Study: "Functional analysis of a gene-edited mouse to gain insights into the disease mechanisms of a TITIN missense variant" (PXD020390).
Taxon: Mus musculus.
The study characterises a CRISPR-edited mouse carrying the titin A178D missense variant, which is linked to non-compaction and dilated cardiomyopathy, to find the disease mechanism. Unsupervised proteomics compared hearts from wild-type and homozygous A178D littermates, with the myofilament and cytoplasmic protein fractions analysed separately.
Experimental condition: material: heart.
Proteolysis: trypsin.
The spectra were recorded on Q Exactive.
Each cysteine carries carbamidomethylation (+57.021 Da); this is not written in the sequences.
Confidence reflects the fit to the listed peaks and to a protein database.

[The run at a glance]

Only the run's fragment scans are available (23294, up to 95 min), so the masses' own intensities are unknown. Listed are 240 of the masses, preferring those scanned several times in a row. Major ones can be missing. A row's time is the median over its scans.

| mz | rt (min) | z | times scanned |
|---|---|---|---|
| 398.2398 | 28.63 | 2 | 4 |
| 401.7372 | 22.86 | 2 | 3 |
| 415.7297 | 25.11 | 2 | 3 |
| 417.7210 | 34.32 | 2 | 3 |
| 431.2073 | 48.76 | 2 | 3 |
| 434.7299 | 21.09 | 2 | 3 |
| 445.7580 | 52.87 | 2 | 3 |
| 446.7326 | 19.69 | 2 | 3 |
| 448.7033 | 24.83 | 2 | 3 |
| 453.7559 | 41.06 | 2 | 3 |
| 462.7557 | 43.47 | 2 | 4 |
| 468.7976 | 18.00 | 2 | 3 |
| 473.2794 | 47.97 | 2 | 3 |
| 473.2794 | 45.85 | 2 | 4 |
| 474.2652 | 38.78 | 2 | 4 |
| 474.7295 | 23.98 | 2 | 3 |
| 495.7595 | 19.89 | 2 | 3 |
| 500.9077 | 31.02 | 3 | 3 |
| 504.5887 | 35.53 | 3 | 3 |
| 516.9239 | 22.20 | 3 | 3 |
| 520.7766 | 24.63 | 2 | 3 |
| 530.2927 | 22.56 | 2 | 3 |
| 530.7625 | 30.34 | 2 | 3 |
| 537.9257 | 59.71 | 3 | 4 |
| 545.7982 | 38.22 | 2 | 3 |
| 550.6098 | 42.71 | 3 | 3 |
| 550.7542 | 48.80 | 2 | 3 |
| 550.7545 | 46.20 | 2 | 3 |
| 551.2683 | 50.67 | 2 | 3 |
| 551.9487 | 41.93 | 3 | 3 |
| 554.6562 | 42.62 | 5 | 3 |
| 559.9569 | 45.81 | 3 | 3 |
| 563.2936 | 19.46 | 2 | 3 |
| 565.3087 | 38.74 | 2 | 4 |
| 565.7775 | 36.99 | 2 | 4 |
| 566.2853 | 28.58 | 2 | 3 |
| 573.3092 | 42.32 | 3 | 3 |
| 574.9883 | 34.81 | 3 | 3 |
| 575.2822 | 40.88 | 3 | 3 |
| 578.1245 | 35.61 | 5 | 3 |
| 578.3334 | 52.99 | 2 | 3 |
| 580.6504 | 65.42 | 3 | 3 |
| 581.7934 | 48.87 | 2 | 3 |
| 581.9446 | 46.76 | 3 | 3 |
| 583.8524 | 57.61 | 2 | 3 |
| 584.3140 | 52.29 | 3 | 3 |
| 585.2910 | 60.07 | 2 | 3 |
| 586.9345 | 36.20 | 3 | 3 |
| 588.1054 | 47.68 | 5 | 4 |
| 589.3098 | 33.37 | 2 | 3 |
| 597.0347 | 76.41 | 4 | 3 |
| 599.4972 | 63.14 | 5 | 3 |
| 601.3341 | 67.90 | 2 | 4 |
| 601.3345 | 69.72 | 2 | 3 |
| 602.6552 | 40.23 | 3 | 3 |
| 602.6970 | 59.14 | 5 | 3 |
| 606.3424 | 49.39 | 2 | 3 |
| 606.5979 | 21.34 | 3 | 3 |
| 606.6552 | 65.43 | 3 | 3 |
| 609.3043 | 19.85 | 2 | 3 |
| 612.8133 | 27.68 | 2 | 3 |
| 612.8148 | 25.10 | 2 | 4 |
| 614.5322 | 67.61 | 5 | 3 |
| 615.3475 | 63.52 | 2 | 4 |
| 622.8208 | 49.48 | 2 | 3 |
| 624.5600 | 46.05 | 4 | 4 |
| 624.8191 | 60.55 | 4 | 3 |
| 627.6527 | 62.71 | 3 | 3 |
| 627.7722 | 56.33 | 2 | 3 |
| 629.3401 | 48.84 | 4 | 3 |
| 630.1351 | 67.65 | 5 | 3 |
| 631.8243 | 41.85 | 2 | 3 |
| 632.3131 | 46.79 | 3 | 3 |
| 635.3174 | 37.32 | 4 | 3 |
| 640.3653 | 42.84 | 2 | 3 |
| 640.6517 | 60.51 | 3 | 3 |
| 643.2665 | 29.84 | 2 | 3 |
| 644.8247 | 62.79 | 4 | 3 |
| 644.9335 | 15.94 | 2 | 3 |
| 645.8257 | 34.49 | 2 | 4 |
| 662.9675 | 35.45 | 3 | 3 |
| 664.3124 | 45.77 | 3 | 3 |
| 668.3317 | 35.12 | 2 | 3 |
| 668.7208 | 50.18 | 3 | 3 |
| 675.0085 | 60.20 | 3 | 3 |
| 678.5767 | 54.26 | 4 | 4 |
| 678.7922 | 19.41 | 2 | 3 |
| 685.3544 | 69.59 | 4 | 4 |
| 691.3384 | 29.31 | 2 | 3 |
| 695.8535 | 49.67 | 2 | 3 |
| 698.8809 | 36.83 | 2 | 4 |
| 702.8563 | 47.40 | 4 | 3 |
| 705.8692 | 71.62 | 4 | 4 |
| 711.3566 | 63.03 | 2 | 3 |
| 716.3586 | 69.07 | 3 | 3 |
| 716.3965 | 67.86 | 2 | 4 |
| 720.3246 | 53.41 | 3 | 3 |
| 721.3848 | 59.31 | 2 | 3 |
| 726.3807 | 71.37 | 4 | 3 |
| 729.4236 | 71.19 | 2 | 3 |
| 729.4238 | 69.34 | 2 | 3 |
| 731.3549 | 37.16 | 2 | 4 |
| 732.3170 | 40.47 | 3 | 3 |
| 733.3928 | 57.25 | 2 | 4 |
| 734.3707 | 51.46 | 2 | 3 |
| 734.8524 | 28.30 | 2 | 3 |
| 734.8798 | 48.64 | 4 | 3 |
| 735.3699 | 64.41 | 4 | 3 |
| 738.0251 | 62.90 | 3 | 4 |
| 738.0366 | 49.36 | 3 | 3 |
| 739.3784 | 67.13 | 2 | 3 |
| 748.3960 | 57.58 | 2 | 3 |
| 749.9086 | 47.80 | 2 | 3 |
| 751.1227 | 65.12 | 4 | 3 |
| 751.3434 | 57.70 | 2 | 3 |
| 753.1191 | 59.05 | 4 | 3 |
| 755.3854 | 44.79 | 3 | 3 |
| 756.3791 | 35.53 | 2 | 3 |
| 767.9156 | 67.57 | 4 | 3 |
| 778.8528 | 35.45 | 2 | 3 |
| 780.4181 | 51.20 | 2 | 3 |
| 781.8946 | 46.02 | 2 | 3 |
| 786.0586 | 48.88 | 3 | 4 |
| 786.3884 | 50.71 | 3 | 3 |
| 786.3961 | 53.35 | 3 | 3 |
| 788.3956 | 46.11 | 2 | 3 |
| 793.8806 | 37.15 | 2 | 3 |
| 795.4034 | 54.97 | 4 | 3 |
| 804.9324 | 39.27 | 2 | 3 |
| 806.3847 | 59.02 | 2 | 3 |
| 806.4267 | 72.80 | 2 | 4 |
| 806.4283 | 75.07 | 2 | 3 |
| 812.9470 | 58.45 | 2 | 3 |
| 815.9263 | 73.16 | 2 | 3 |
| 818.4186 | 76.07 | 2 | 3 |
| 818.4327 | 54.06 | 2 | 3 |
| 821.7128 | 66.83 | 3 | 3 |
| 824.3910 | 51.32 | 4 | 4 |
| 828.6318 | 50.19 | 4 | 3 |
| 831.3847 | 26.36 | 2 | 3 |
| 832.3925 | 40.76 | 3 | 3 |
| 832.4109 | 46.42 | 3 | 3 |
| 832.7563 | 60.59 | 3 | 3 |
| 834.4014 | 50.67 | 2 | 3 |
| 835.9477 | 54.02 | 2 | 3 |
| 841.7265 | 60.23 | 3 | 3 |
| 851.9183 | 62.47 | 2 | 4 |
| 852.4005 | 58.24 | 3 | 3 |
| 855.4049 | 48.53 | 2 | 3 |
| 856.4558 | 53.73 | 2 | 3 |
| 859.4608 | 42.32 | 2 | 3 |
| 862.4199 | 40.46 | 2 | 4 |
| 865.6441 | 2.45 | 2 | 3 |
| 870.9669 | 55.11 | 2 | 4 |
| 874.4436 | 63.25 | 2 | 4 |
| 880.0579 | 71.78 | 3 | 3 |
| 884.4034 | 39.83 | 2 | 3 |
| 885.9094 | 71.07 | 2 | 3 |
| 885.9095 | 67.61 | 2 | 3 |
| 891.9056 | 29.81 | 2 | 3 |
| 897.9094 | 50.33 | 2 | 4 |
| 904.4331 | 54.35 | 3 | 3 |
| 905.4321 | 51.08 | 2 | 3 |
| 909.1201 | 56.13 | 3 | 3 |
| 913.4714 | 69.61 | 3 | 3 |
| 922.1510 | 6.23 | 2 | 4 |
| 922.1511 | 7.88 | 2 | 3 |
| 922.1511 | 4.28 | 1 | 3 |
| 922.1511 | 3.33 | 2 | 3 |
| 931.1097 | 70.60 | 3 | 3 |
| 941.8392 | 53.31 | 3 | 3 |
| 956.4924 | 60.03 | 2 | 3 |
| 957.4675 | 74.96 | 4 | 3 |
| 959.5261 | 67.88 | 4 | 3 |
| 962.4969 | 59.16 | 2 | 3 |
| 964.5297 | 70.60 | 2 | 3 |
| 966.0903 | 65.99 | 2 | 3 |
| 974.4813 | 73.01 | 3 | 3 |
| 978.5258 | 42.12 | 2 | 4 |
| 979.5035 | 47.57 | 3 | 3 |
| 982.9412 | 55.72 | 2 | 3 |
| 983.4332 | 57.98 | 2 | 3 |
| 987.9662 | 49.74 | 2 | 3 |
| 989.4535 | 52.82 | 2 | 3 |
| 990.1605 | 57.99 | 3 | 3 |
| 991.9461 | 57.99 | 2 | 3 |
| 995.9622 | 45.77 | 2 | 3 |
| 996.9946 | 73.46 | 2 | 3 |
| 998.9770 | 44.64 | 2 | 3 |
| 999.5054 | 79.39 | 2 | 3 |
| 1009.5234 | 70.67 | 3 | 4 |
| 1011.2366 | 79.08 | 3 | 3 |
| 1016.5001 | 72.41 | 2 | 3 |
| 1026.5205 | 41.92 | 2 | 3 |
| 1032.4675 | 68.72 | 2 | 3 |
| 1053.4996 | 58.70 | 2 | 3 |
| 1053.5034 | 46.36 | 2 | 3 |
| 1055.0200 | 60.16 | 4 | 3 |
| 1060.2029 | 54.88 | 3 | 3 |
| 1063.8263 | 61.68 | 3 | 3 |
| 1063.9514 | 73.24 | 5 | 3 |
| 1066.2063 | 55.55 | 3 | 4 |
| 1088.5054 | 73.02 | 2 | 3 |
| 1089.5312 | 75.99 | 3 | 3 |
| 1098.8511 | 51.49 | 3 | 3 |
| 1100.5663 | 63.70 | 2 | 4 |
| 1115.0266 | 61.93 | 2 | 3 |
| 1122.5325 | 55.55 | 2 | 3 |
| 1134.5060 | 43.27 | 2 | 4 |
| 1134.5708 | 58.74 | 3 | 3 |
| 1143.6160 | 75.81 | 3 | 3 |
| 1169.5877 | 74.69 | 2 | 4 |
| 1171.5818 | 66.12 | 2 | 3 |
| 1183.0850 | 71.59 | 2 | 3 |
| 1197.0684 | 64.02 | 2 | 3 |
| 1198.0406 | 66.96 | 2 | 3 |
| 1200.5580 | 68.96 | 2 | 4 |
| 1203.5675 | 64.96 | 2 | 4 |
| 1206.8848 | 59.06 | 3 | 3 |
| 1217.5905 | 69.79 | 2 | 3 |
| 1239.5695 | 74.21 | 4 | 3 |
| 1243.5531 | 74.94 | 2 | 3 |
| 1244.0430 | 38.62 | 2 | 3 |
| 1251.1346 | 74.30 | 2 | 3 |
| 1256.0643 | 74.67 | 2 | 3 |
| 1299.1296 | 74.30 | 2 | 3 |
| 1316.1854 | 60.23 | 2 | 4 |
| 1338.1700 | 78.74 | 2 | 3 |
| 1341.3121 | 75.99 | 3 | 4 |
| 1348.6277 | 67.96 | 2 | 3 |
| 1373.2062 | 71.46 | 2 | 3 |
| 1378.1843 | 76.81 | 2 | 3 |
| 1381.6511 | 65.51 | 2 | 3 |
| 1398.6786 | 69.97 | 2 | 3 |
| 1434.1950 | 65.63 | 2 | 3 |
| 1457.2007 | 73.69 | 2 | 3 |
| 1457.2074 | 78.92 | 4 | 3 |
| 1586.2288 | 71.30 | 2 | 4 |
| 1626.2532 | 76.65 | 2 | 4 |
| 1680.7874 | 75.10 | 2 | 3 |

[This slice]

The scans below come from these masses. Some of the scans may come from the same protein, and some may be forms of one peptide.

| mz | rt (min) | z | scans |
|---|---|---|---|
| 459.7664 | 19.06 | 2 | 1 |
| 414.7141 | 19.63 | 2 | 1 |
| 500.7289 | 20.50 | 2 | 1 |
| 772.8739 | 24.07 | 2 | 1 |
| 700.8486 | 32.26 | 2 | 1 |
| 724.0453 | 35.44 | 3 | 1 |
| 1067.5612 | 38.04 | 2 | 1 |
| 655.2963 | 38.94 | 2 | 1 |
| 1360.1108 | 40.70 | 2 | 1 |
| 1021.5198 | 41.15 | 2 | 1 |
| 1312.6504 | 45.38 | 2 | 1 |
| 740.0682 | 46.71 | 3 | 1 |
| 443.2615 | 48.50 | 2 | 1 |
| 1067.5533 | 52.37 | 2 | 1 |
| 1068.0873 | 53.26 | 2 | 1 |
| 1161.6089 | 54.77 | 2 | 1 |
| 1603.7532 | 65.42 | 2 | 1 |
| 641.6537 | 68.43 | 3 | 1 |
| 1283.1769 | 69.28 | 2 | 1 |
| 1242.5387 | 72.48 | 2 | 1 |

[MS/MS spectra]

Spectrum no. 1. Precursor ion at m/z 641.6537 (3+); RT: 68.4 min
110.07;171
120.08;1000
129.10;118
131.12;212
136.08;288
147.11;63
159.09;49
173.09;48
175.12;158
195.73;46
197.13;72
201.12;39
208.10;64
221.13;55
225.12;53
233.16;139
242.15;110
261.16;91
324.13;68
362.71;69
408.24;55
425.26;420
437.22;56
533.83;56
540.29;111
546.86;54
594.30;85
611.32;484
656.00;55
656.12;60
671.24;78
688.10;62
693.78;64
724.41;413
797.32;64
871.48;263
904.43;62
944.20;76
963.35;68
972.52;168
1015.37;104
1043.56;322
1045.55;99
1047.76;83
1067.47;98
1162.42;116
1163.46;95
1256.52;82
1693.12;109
Rank 1: no reliable match

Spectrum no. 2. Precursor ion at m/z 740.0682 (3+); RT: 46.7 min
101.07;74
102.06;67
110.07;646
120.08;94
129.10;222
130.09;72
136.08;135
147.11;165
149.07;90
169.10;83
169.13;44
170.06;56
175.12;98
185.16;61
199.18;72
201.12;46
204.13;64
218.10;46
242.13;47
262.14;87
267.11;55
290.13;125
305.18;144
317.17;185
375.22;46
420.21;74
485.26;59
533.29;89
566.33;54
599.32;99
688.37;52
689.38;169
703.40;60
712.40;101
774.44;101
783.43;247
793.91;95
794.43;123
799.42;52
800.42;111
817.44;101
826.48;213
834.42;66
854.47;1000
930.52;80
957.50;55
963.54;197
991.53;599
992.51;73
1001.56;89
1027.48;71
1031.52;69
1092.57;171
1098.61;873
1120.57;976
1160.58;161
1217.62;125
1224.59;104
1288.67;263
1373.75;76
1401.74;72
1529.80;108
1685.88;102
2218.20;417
Rank 1: RLEAELAAHEPAIQGVLDTGK, probability 0.99
What each peak is: 101.07 is Imm-Q; 102.06 is Imm-E; 110.07 is Imm-H; 129.10 is y1-H2O; 130.09 is y1-NH3; 147.11 is y1; 169.10 is int PA; 204.13 is y2; 267.11 is int HE; 305.18 is y3; 420.21 is y4; 533.29 is y5; 566.33 is int PAIQGV; 599.32 is b5; 689.38 is y7; 712.40 is b6; 783.43 is b7; 793.91 is b15^2+; 799.42 is y8-H2O; 800.42 is y8-NH3; 817.44 is y8; 826.48 is a8; 854.47 is b8; 930.52 is y9; 957.50 is b18^2+; 963.54 is a9; 991.53 is b9; 1001.56 is y10; 1098.61 is y11; 1120.57 is b10; 1217.62 is b11; 1288.67 is b12; 1373.75 is a13; 1401.74 is b13; 1529.80 is b14; 1685.88 is b16

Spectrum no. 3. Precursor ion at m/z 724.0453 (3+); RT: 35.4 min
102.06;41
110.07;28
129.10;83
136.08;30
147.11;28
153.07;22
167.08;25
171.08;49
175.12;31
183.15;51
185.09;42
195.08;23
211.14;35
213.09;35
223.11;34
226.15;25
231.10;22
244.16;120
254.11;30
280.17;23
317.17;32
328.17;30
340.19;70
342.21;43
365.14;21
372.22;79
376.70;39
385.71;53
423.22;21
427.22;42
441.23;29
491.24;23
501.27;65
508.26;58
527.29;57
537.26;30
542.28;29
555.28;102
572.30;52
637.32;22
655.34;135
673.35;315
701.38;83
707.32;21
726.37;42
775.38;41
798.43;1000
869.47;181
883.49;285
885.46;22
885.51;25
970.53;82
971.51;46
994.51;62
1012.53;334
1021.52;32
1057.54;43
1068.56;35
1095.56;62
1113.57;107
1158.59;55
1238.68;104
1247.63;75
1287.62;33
Rank 1: KAAATETPIETSTAPSLEGAPK, probability 0.99
What each peak is: 102.06 is Imm-E; 129.10 is y1-H2O; 147.11 is y1; 167.08 is int PS-H2O; 183.15 is int PI-CO; 185.09 is int PS; 211.14 is int PI; 213.09 is int TE-H2O; 226.15 is y2-H2O; 231.10 is int TE; 244.16 is y2; 328.17 is b7-H2O^2+; 340.19 is int PIE; 342.21 is b4; 372.22 is y4; 376.70 is b8-H2O^2+; 385.71 is b8^2+; 427.22 is int PSLE; 441.23 is int ETPI; 501.27 is y5; 555.28 is b6-NH3; 572.30 is b6; 655.34 is b7-H2O; 673.35 is b7; 701.38 is y7; 726.37 is b15-H2O^2+; 798.43 is y8; 869.47 is y9; 883.49 is b9; 970.53 is y10; 994.51 is b10-H2O; 1012.53 is b10; 1021.52 is y21^2+; 1057.54 is y11; 1095.56 is b11-H2O; 1113.57 is b11; 1158.59 is y12; 1287.62 is y13

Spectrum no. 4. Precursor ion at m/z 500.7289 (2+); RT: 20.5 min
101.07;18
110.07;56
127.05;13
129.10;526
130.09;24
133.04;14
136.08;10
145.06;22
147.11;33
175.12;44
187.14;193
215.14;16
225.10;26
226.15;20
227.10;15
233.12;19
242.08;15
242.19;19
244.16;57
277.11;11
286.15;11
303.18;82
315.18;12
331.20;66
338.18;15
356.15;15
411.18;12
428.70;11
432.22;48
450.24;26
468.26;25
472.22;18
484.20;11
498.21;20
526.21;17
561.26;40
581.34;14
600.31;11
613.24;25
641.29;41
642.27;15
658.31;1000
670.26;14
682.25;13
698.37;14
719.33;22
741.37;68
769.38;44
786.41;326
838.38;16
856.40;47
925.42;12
Rank 1: GSDCLHSPK, probability 0.99
What each peak is: 110.07 is Imm-H; 127.05 is b2-H2O; 129.10 is y1-H2O; 130.09 is y1-NH3; 133.04 is Imm-C(cam); 145.06 is b2; 147.11 is y1; 226.15 is y2-H2O; 242.08 is b3-H2O; 244.16 is y2; 331.20 is y3; 428.70 is y7^2+; 450.24 is y4-H2O; 468.26 is y4; 472.22 is y8^2+; 581.34 is y5; 670.26 is b6; 741.37 is y6; 838.38 is y7-H2O; 856.40 is y7; 925.42 is y8-H2O
Probably co-isolated: TLKPEEQR (2+, m/z 500.77): 175.12 is y1; 215.14 is b2; 303.18 is y2; 432.22 is y3; 561.26 is y4; 658.31 is y5; 698.37 is b6; 786.41 is y6

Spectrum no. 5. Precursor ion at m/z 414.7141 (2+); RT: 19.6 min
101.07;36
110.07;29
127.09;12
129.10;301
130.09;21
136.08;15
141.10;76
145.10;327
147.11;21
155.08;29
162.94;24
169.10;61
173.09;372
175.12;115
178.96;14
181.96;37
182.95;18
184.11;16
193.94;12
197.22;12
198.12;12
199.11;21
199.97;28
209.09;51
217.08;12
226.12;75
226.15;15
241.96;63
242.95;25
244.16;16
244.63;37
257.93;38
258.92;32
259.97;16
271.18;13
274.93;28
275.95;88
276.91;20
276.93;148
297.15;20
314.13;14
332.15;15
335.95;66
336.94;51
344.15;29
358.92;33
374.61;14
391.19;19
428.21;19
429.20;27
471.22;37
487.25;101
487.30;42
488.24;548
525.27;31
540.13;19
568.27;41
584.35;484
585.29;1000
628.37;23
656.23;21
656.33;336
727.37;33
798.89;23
Rank 1: TAAPPSER, probability 0.99
What each peak is: 141.10 is int AP-CO; 145.10 is a2; 155.08 is b2-H2O; 169.10 is int AP; 173.09 is b2; 175.12 is y1; 217.08 is int SE; 226.12 is b3-H2O; 244.63 is y4^2+; 314.13 is int PSE; 391.19 is y3; 471.22 is y4-NH3; 488.24 is y4; 525.27 is b6; 568.27 is y5-NH3; 656.33 is y6; 727.37 is y7

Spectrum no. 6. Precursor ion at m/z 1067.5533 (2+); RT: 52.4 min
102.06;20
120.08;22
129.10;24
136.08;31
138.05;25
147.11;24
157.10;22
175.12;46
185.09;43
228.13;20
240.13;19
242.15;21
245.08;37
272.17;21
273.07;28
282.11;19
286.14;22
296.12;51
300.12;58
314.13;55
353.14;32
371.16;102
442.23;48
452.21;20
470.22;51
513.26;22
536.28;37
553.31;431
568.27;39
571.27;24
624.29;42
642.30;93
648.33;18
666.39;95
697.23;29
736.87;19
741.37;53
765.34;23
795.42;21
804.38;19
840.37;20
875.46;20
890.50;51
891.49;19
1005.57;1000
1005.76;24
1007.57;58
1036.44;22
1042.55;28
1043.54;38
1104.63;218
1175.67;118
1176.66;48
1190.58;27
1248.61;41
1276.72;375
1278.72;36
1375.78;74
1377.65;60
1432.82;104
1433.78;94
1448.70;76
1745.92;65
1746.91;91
Rank 1: ETSAPSEGVTAVPLEIPPSPR, probability 0.99
What each peak is: 102.06 is a1; 129.10 is int GV-CO; 157.10 is int GV; 175.12 is y1; 185.09 is int PS; 272.17 is y2; 286.14 is int EGV; 296.12 is int PSE-H2O; 300.12 is b3-H2O; 314.13 is int PSE; 371.16 is b4-H2O; 470.22 is int PSEGV; 536.28 is y5-NH3; 553.31 is y5; 571.27 is int PSEGVT; 666.39 is y6; 840.37 is b9-H2O; 890.50 is y8-H2O; 891.49 is y8-NH3; 1005.57 is y9; 1104.63 is y10; 1175.67 is y11; 1276.72 is y12; 1375.78 is y13; 1432.82 is y14; 1745.92 is y17; 1746.91 is y17 isotope

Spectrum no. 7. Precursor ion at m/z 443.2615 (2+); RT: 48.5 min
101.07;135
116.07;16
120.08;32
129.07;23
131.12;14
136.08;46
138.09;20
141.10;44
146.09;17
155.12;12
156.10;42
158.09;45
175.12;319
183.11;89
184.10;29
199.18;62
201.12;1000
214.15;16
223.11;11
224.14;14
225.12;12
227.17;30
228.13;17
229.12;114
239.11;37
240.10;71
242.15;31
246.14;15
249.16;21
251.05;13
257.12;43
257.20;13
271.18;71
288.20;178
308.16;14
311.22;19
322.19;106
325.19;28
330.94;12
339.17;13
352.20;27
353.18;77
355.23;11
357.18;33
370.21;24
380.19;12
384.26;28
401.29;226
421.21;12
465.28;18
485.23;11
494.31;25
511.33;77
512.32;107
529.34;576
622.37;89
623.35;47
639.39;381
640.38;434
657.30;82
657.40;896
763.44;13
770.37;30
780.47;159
Rank 1: DLQQLLR, probability 0.99
What each peak is: 101.07 is Imm-Q; 158.09 is y1-NH3; 175.12 is y1; 199.18 is int LL-CO; 201.12 is a2; 214.15 is int LQ-CO; 227.17 is int LL; 229.12 is b2; 242.15 is int LQ; 257.12 is int QQ; 271.18 is y2-NH3; 288.20 is y2; 339.17 is b3-H2O; 355.23 is int QLL; 357.18 is b3; 370.21 is int LQQ; 384.26 is y3-NH3; 401.29 is y3; 485.23 is b4; 511.33 is y4-H2O; 512.32 is y4-NH3; 529.34 is y4; 640.38 is y5-NH3; 657.40 is y5

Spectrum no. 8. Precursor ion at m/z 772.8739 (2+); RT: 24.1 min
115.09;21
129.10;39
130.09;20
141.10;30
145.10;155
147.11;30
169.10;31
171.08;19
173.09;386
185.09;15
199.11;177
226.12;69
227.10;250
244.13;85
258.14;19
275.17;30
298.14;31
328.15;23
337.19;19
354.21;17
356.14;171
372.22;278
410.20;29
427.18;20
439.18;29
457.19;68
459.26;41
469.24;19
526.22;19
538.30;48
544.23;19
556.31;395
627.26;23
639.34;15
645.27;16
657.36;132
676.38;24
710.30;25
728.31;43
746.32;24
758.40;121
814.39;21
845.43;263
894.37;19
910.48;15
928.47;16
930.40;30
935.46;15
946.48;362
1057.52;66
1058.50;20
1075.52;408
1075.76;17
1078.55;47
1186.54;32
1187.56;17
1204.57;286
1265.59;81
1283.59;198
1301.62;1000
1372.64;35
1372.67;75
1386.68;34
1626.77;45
Rank 1: TAAPEETSTTPSPQK, probability 0.99
What each peak is: 129.10 is y1-H2O; 130.09 is y1-NH3; 141.10 is int AP-CO; 145.10 is a2; 147.11 is y1; 169.10 is int AP; 173.09 is b2; 185.09 is int PS; 199.11 is int TP; 226.12 is b3-H2O; 227.10 is int PE; 244.13 is b3; 258.14 is y2-NH3; 275.17 is y2; 298.14 is int APE; 354.21 is y3-H2O; 356.14 is int PEE; 372.22 is y3; 410.20 is int PSPQ; 427.18 is int APEE; 457.19 is int PEET; 459.26 is y4; 538.30 is y5-H2O; 544.23 is int PEETS; 556.31 is y5; 639.34 is y6-H2O; 645.27 is int PEETST; 657.36 is y6; 758.40 is y7; 845.43 is y8; 928.47 is y9-H2O; 946.48 is y9; 1057.52 is y10-H2O; 1058.50 is y10-NH3; 1075.52 is y10; 1204.57 is y11; 1301.62 is y12; 1372.67 is y13

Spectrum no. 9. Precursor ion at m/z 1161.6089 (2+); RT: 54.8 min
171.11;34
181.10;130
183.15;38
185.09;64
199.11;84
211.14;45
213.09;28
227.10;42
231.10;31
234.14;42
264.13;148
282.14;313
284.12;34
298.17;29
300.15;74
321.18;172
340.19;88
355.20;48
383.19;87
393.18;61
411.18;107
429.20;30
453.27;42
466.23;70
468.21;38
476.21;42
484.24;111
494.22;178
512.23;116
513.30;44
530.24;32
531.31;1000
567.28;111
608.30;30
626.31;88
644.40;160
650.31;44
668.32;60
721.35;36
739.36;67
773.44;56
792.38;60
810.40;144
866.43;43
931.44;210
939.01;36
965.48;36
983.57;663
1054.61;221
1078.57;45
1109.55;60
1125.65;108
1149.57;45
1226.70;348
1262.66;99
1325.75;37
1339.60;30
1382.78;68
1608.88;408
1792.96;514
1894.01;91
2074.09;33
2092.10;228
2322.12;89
Rank 1: ETPTTPSPEGVTAAPLEIPISSK, probability 0.99
What each peak is: 171.11 is int TP-CO; 181.10 is int TP-H2O; 183.15 is int PL-CO; 185.09 is int PS; 199.11 is int TP; 211.14 is int PL; 213.09 is b2-H2O; 227.10 is int PE; 231.10 is b2; 234.14 is y2; 264.13 is int PSP-H2O; 282.14 is int PSP; 284.12 is int PEG; 298.17 is int PIS; 300.15 is a3; 321.18 is y3; 340.19 is int PLE; 383.19 is int TPSP; 411.18 is b4-H2O; 429.20 is b4; 453.27 is int PLEI; 468.21 is int PSPEG; 484.24 is int PTTPS; 512.23 is b5-H2O; 513.30 is y5-H2O; 530.24 is b5; 531.31 is y5; 567.28 is int PSPEGV; 644.40 is y6; 773.44 is y7; 983.57 is y9; 1054.61 is y10; 1125.65 is y11; 1226.70 is y12; 1325.75 is y13; 1382.78 is y14; 1608.88 is y16; 1792.96 is y18; 1894.01 is y19; 2074.09 is y21-H2O; 2092.10 is y21

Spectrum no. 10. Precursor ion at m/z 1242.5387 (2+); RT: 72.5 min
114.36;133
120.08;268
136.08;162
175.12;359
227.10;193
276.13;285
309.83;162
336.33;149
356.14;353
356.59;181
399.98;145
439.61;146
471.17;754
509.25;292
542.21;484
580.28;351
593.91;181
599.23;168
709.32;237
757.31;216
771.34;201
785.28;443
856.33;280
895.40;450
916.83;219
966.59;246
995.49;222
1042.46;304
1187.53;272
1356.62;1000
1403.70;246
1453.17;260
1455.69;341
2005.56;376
Rank 1: [Acetyl]-MAPEEDAGGEVLGGSFWEAGNYR, probability 0.90
What each peak is: 120.08 is Imm-F; 136.08 is Imm-Y; 175.12 is y1; 356.14 is int PEE; 471.17 is int PEED; 509.25 is y4; 542.21 is int PEEDA; 580.28 is y5; 599.23 is int PEEDAG; 709.32 is y6; 895.40 is y7; 1042.46 is y8; 1356.62 is y12; 1455.69 is y13

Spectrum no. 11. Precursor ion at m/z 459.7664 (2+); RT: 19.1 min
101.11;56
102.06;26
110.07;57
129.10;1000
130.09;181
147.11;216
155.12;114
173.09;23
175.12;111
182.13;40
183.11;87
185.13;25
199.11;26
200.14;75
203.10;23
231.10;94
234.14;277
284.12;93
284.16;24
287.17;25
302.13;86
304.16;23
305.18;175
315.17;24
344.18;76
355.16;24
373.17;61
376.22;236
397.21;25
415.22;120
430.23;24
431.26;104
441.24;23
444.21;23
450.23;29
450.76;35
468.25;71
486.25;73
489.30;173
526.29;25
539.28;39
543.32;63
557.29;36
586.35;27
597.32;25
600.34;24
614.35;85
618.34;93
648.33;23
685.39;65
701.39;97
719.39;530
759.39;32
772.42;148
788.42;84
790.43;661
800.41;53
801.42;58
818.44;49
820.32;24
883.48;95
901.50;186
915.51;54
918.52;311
Rank 1: KATEIAASK, probability 0.99
What each peak is: 101.11 is a1; 102.06 is Imm-E; 129.10 is y1-H2O; 130.09 is y1-NH3; 147.11 is y1; 173.09 is int AT; 182.13 is b2-H2O; 183.11 is b2-NH3; 185.13 is int IA; 200.14 is b2; 203.10 is int TE-CO; 231.10 is int TE; 234.14 is y2; 284.12 is int ATE-H2O; 284.16 is b3-NH3; 287.17 is y3-H2O; 302.13 is int ATE; 305.18 is y3; 344.18 is int TEI; 376.22 is y4; 415.22 is int ATEI; 430.23 is b4; 450.76 is p-H2O^2+; 489.30 is y5; 526.29 is b5-NH3; 543.32 is b5; 586.35 is a6; 597.32 is b6-NH3; 600.34 is y6-H2O; 614.35 is b6; 618.34 is y6; 685.39 is b7; 701.39 is y7-H2O; 719.39 is y7; 772.42 is b8; 790.43 is y8; 918.52 is p

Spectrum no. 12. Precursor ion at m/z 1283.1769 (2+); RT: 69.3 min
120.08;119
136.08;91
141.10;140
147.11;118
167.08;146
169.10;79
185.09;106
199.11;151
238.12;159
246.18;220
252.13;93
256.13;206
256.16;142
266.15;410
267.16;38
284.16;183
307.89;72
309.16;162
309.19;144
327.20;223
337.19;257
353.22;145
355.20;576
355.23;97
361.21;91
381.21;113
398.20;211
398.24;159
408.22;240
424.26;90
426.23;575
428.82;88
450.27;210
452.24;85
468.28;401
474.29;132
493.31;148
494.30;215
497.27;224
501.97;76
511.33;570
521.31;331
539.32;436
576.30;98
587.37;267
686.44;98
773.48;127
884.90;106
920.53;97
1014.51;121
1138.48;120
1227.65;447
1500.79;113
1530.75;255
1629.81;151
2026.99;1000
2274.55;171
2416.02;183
Rank 1: APSVALPTAQVSTDSGYFSVLLDVK, probability 0.99
What each peak is: 120.08 is Imm-F; 136.08 is Imm-Y; 141.10 is a2; 147.11 is y1; 167.08 is int PS-H2O; 169.10 is b2; 185.09 is int PS; 199.11 is int PT; 238.12 is b3-H2O; 246.18 is y2; 256.13 is b3; 266.15 is int PSV-H2O; 284.16 is int PSV; 327.20 is a4; 337.19 is b4-H2O; 355.20 is b4; 361.21 is y3; 398.20 is int PTAQ; 408.22 is b5-H2O; 426.23 is b5; 468.28 is int PSVAL; 474.29 is y4; 497.27 is int PTAQV; 511.33 is a6; 521.31 is b6-H2O; 539.32 is b6; 587.37 is y5; 686.44 is y6; 773.48 is y7; 920.53 is y8; 1227.65 is y11; 1530.75 is y14; 1629.81 is y15

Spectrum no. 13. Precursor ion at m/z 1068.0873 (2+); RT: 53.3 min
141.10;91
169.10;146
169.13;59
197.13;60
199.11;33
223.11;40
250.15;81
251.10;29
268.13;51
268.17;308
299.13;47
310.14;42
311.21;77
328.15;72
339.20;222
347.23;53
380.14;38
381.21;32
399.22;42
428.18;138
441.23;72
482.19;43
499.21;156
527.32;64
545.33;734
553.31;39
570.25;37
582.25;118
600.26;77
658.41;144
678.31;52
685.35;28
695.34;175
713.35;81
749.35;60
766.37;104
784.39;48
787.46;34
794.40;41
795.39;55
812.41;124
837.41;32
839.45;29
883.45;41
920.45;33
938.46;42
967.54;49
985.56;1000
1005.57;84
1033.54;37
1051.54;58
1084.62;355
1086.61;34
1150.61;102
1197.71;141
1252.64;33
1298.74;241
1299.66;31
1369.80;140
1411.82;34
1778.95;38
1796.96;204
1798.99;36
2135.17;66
Rank 1: APVAPSNEATIVPTEIPTSLK, probability 0.99
What each peak is: 141.10 is a2; 169.10 is b2; 169.13 is int PV-CO; 197.13 is int PV; 199.11 is int PT; 250.15 is b3-H2O; 268.17 is b3; 299.13 is int PSN; 310.14 is int PTE-H2O; 311.21 is a4; 328.15 is int PTE; 339.20 is b4; 347.23 is y3; 399.22 is int IPTS; 428.18 is int PSNE; 441.23 is int PTEI; 499.21 is int PSNEA; 527.32 is y5-H2O; 545.33 is y5; 600.26 is int PSNEAT; 658.41 is y6; 749.35 is b8-NH3; 766.37 is b8; 787.46 is y7; 837.41 is b9; 920.45 is b10-H2O; 938.46 is b10; 967.54 is y9-H2O; 985.56 is y9; 1033.54 is b11-H2O; 1051.54 is b11; 1084.62 is y10; 1150.61 is b12; 1197.71 is y11; 1369.80 is y13; 1778.95 is y17-H2O; 1796.96 is y17

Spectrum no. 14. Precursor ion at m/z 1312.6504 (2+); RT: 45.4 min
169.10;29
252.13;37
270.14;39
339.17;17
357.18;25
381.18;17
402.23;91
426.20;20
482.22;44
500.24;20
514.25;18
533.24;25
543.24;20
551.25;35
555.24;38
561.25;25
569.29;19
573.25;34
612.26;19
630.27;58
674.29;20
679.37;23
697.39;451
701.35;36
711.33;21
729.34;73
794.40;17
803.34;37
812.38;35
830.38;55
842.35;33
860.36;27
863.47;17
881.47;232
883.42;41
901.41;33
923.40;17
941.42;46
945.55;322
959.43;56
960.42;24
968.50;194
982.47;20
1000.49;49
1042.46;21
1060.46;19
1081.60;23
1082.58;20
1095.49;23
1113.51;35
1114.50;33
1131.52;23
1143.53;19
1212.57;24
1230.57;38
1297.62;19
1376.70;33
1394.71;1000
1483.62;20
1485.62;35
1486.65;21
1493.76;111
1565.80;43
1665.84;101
Rank 1: ETPATSSEGVTAVPSEISPSPPTPASK, probability 0.99
What each peak is: 169.10 is int PA; 252.13 is int TPA-H2O; 270.14 is int TPA; 357.18 is int PATS; 381.18 is b4-H2O; 402.23 is y4; 482.22 is b5-H2O; 500.24 is b5; 514.25 is int PSEIS; 573.25 is int PATSSE; 674.29 is b7; 679.37 is y7-H2O; 697.39 is y7; 803.34 is b8; 842.35 is b9-H2O; 860.36 is b9; 863.47 is y9-H2O; 881.47 is y9; 941.42 is b10-H2O; 959.43 is b10; 968.50 is y10; 1042.46 is b11-H2O; 1060.46 is b11; 1081.60 is y11; 1113.51 is b12-H2O; 1131.52 is b12; 1212.57 is b13-H2O; 1230.57 is b13; 1376.70 is y14-H2O; 1394.71 is y14; 1493.76 is y15; 1665.84 is y17

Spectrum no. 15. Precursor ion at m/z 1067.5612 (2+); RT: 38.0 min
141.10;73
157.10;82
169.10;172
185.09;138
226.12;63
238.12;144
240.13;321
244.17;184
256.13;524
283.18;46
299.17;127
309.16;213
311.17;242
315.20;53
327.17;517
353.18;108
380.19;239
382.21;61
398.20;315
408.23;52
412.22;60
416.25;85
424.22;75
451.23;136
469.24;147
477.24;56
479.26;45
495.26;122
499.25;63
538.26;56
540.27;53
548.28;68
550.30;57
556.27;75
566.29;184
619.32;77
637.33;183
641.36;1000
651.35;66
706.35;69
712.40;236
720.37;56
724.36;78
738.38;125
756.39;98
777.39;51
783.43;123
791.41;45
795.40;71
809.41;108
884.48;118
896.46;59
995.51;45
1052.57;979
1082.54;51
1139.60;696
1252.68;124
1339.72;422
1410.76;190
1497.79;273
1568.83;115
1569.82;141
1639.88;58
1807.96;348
Rank 1: SPAAPAAASASLSPATAAPQTAPK, probability 0.99
What each peak is: 141.10 is int PA-CO; 157.10 is a2; 169.10 is int PA; 185.09 is b2; 226.12 is int PQ; 238.12 is b3-H2O; 240.13 is int PAA; 244.17 is y2; 256.13 is b3; 299.17 is a4; 309.16 is b4-H2O; 311.17 is int AAPA; 315.20 is y3; 327.17 is b4; 398.20 is int APQT; 408.23 is int PAAPA; 412.22 is int PATAA; 416.25 is y4; 424.22 is b5; 469.24 is int PAAASA; 477.24 is b6-H2O; 479.26 is int PAAPAA; 495.26 is b6; 548.28 is b7-H2O; 566.29 is b7; 619.32 is b8-H2O; 637.33 is b8; 641.36 is y6; 706.35 is b9-H2O; 712.40 is y7; 724.36 is b9; 777.39 is b10-H2O; 783.43 is y8; 795.40 is b10; 884.48 is y9; 995.51 is b12; 1052.57 is y11; 1082.54 is b13; 1139.60 is y12; 1252.68 is y13; 1339.72 is y14; 1410.76 is y15; 1497.79 is y16; 1568.83 is y17; 1569.82 is y17 isotope; 1807.96 is y20

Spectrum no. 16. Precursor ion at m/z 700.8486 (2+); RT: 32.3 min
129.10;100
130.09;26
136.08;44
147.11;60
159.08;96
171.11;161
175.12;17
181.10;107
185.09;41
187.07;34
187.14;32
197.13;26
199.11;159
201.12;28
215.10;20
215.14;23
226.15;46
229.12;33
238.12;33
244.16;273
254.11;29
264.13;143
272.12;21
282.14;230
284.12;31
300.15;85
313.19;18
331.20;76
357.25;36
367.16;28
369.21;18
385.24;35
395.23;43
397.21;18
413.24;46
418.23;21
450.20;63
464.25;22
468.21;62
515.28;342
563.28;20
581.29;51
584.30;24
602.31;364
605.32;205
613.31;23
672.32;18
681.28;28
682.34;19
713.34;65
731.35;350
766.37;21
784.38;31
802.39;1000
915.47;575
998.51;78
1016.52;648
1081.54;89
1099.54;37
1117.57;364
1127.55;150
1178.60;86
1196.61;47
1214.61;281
Rank 1: DAPTTLAESPSSPK, probability 0.99
What each peak is: 129.10 is y1-H2O; 130.09 is y1-NH3; 147.11 is y1; 159.08 is a2; 171.11 is int PT-CO; 181.10 is int PT-H2O; 185.09 is int SP; 187.07 is b2; 187.14 is int TL-CO; 197.13 is int TL-H2O; 199.11 is int PT; 215.14 is int TL; 226.15 is y2-H2O; 244.16 is y2; 254.11 is int SPS-H2O; 272.12 is int SPS; 282.14 is int PTT-H2O; 284.12 is b3; 300.15 is int PTT; 313.19 is y3-H2O; 331.20 is y3; 367.16 is b4-H2O; 413.24 is int PTTL; 418.23 is y4; 468.21 is b5-H2O; 515.28 is y5; 581.29 is b6-H2O; 584.30 is y6-H2O; 602.31 is y6; 713.34 is y7-H2O; 731.35 is y7; 784.38 is y8-H2O; 802.39 is y8; 915.47 is y9; 998.51 is y10-H2O; 1016.52 is y10; 1117.57 is y11; 1196.61 is y12-H2O; 1214.61 is y12

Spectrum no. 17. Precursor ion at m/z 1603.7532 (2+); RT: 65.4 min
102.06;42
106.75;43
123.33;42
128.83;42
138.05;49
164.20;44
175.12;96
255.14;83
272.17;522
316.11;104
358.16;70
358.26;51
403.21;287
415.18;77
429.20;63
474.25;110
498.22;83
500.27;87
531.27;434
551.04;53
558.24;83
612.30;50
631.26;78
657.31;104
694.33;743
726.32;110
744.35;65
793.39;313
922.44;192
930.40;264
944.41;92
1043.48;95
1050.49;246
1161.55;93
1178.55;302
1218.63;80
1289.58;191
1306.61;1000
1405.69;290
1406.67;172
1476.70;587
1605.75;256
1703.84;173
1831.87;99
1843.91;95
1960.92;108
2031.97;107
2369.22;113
Rank 1: VAEDLESEGLMAEEVQAVQQQEVYGAMPR, probability 0.99
What each peak is: 102.06 is Imm-E; 175.12 is y1; 255.14 is y2-NH3; 272.17 is y2; 316.11 is int AED; 358.16 is int EDL; 403.21 is y3; 415.18 is b4; 429.20 is int AEDL; 474.25 is y4; 531.27 is y5; 657.31 is b6; 694.33 is y6; 726.32 is b7-H2O; 744.35 is b7; 793.39 is y7; 922.44 is y8; 930.40 is b9; 1043.48 is b10; 1050.49 is y9; 1178.55 is y10; 1289.58 is y11-NH3; 1306.61 is y11; 1405.69 is y12; 1476.70 is y13; 1703.84 is y15

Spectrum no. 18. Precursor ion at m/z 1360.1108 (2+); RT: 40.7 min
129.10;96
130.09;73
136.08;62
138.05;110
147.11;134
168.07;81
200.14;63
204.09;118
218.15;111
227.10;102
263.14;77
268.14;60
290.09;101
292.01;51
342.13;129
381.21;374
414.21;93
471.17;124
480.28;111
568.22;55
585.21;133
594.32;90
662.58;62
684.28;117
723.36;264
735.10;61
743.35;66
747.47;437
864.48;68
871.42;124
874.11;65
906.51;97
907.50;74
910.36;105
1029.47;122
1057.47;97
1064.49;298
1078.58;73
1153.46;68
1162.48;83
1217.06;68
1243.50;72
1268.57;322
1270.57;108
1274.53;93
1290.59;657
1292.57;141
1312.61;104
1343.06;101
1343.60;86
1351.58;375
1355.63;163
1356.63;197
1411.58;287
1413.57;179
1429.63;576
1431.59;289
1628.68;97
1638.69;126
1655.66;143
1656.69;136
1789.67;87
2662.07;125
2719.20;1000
Rank 1: QREPTMQWQEDPEPEDENVYAK, probability 0.90
What each peak is: 129.10 is y1-H2O; 130.09 is y1-NH3; 136.08 is Imm-Y; 147.11 is y1; 200.14 is y2-H2O; 218.15 is y2; 268.14 is b2-NH3; 342.13 is int EDP; 381.21 is y3; 414.21 is b3; 471.17 is int EDPE; 480.28 is y4; 585.21 is int PEDEN; 594.32 is y5; 684.28 is int PEDENV; 723.36 is y6; 743.35 is b6; 871.42 is b7; 1064.49 is y9; 1290.59 is y11; 1351.58 is p-NH3^2+; 1411.58 is b11-H2O; 1429.63 is b11; 1638.69 is b13-NH3; 2719.20 is p

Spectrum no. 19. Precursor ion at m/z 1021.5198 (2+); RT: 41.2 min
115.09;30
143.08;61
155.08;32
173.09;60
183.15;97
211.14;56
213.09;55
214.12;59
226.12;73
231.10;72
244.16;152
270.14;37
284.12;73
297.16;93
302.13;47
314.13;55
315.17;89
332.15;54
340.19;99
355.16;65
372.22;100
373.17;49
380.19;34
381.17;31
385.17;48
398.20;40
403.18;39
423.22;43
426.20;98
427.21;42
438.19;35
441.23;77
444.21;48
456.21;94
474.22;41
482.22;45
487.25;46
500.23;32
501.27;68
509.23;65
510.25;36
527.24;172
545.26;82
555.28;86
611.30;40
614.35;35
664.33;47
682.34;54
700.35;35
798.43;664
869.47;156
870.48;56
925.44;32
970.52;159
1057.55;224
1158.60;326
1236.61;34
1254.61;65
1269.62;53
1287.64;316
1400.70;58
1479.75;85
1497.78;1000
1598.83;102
Against scan 3, the neutral mass is about 128.09 Da lighter. Recurring here: scan 3's y4, y5, y8, y9, y10, y11, y12 and y13. Shifted by that mass: that scan's b4 to 214.12 (b3 here), b6 to 444.21 (b5 here), b7 to 545.26 (b6 here).
Rank 1: AAATETPIETSTAPSLEGAPK, probability 0.99
What each peak is: 115.09 is a2; 143.08 is b2; 155.08 is int AT-H2O; 173.09 is int AT; 183.15 is int PI-CO; 211.14 is int PI; 213.09 is int TE-H2O; 214.12 is b3; 226.12 is int GAP; 231.10 is int TE; 244.16 is y2; 270.14 is int TAP; 284.12 is int ATE-H2O; 297.16 is b4-H2O; 302.13 is int ATE; 314.13 is int TET-H2O; 315.17 is b4; 332.15 is int TET; 340.19 is int PIE; 355.16 is int EGAP; 372.22 is y4; 373.17 is int AATE; 403.18 is int ATET; 426.20 is b5-H2O; 427.21 is int PSLE; 441.23 is int ETPI; 444.21 is b5; 501.27 is y5; 527.24 is b6-H2O; 545.26 is b6; 555.28 is int PSLEGA; 614.35 is y6; 798.43 is y8; 869.47 is y9; 970.52 is y10; 1057.55 is y11; 1158.60 is y12; 1287.64 is y13; 1497.78 is y15; 1598.83 is y16

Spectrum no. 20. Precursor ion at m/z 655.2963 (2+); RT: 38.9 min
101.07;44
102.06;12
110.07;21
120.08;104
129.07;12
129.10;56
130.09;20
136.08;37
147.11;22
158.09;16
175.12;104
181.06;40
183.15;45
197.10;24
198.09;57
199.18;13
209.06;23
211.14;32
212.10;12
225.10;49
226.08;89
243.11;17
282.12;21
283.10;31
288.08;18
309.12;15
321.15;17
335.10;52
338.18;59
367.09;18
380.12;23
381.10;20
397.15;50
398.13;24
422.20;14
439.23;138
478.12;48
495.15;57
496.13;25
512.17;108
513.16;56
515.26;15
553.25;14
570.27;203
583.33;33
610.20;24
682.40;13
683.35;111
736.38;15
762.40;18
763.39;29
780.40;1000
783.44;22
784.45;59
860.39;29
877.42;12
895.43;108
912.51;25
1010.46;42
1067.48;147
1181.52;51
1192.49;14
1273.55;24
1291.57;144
Rank 1: QNGDDPLMTYR, probability 0.99
What each peak is: 101.07 is a1; 136.08 is Imm-Y; 158.09 is y1-NH3; 175.12 is y1; 183.15 is int PL-CO; 211.14 is int PL; 225.10 is b2-H2O; 226.08 is b2-NH3; 243.11 is b2; 282.12 is b3-H2O; 283.10 is b3-NH3; 288.08 is int GDD; 321.15 is y2-NH3; 338.18 is y2; 397.15 is b4-H2O; 398.13 is b4-NH3; 422.20 is y3-NH3; 439.23 is y3; 512.17 is b5-H2O; 513.16 is b5-NH3; 553.25 is y4-NH3; 570.27 is y4; 610.20 is b6-NH3; 683.35 is y5; 762.40 is y6-H2O; 780.40 is y6; 877.42 is y7-H2O; 895.43 is y7; 1010.46 is y8; 1067.48 is y9; 1181.52 is y10

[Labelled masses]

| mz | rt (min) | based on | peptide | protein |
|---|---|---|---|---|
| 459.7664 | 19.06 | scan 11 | KATEIAASK | Naca |
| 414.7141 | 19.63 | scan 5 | TAAPPSER | Naca |
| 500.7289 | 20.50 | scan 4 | GSDCLHSPK | Naca |
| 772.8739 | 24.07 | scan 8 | TAAPEETSTTPSPQK | Naca |
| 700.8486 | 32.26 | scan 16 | DAPTTLAESPSSPK | Naca |
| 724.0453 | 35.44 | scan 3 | KAAATETPIETSTAPSLEGAPK | Naca |
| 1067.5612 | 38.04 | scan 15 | SPAAPAAASASLSPATAAPQTAPK | Naca |
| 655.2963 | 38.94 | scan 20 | QNGDDPLMTYR | Lmna |
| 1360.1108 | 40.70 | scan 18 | QREPTMQWQEDPEPEDENVYAK | Ndufb11 |
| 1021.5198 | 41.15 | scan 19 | AAATETPIETSTAPSLEGAPK | Naca |
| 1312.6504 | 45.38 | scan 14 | ETPATSSEGVTAVPSEISPSPPTPASK | Naca |
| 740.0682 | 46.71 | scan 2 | RLEAELAAHEPAIQGVLDTGK | Sptan1 |
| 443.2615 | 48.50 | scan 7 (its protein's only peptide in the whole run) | DLQQLLR | Ank2 (rests on one peptide) |
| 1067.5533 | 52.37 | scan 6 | ETSAPSEGVTAVPLEIPPSPR | Naca |
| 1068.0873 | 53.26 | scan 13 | APVAPSNEATIVPTEIPTSLK | Naca |
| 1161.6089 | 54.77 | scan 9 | ETPTTPSPEGVTAAPLEIPISSK | Naca |
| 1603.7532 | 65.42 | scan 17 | VAEDLESEGLMAEEVQAVQQQEVYGAMPR | Sptan1 |
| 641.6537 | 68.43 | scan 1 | unknown | - |
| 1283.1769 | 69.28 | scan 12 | APSVALPTAQVSTDSGYFSVLLDVK | Hspb6 |
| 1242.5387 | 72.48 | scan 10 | [Acetyl]-MAPEEDAGGEVLGGSFWEAGNYR | Pacsin3 |

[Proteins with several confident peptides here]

- Scans 2 and 17: 2 peptides of Spectrin alpha chain, non-erythrocytic 1 (Sptan1, P16546). These scans cover residues 1153-1181 and 1808-1828 of its 2472 residues.
- Scans 3, 4, 5, 6, 8, 9, 11, 13, 14, 15, 16 and 19: 12 peptides of Nascent polypeptide-associated complex subunit alpha, muscle-specific form (Naca, P70670). These scans cover residues 855-875, 918-926, 1238-1264, 1292-1306, 1333-1353, 1394-1416, 1481-1494, 1499-1506, 1647-1670, 1680-1701 and 1863-1871 of its 2187 residues.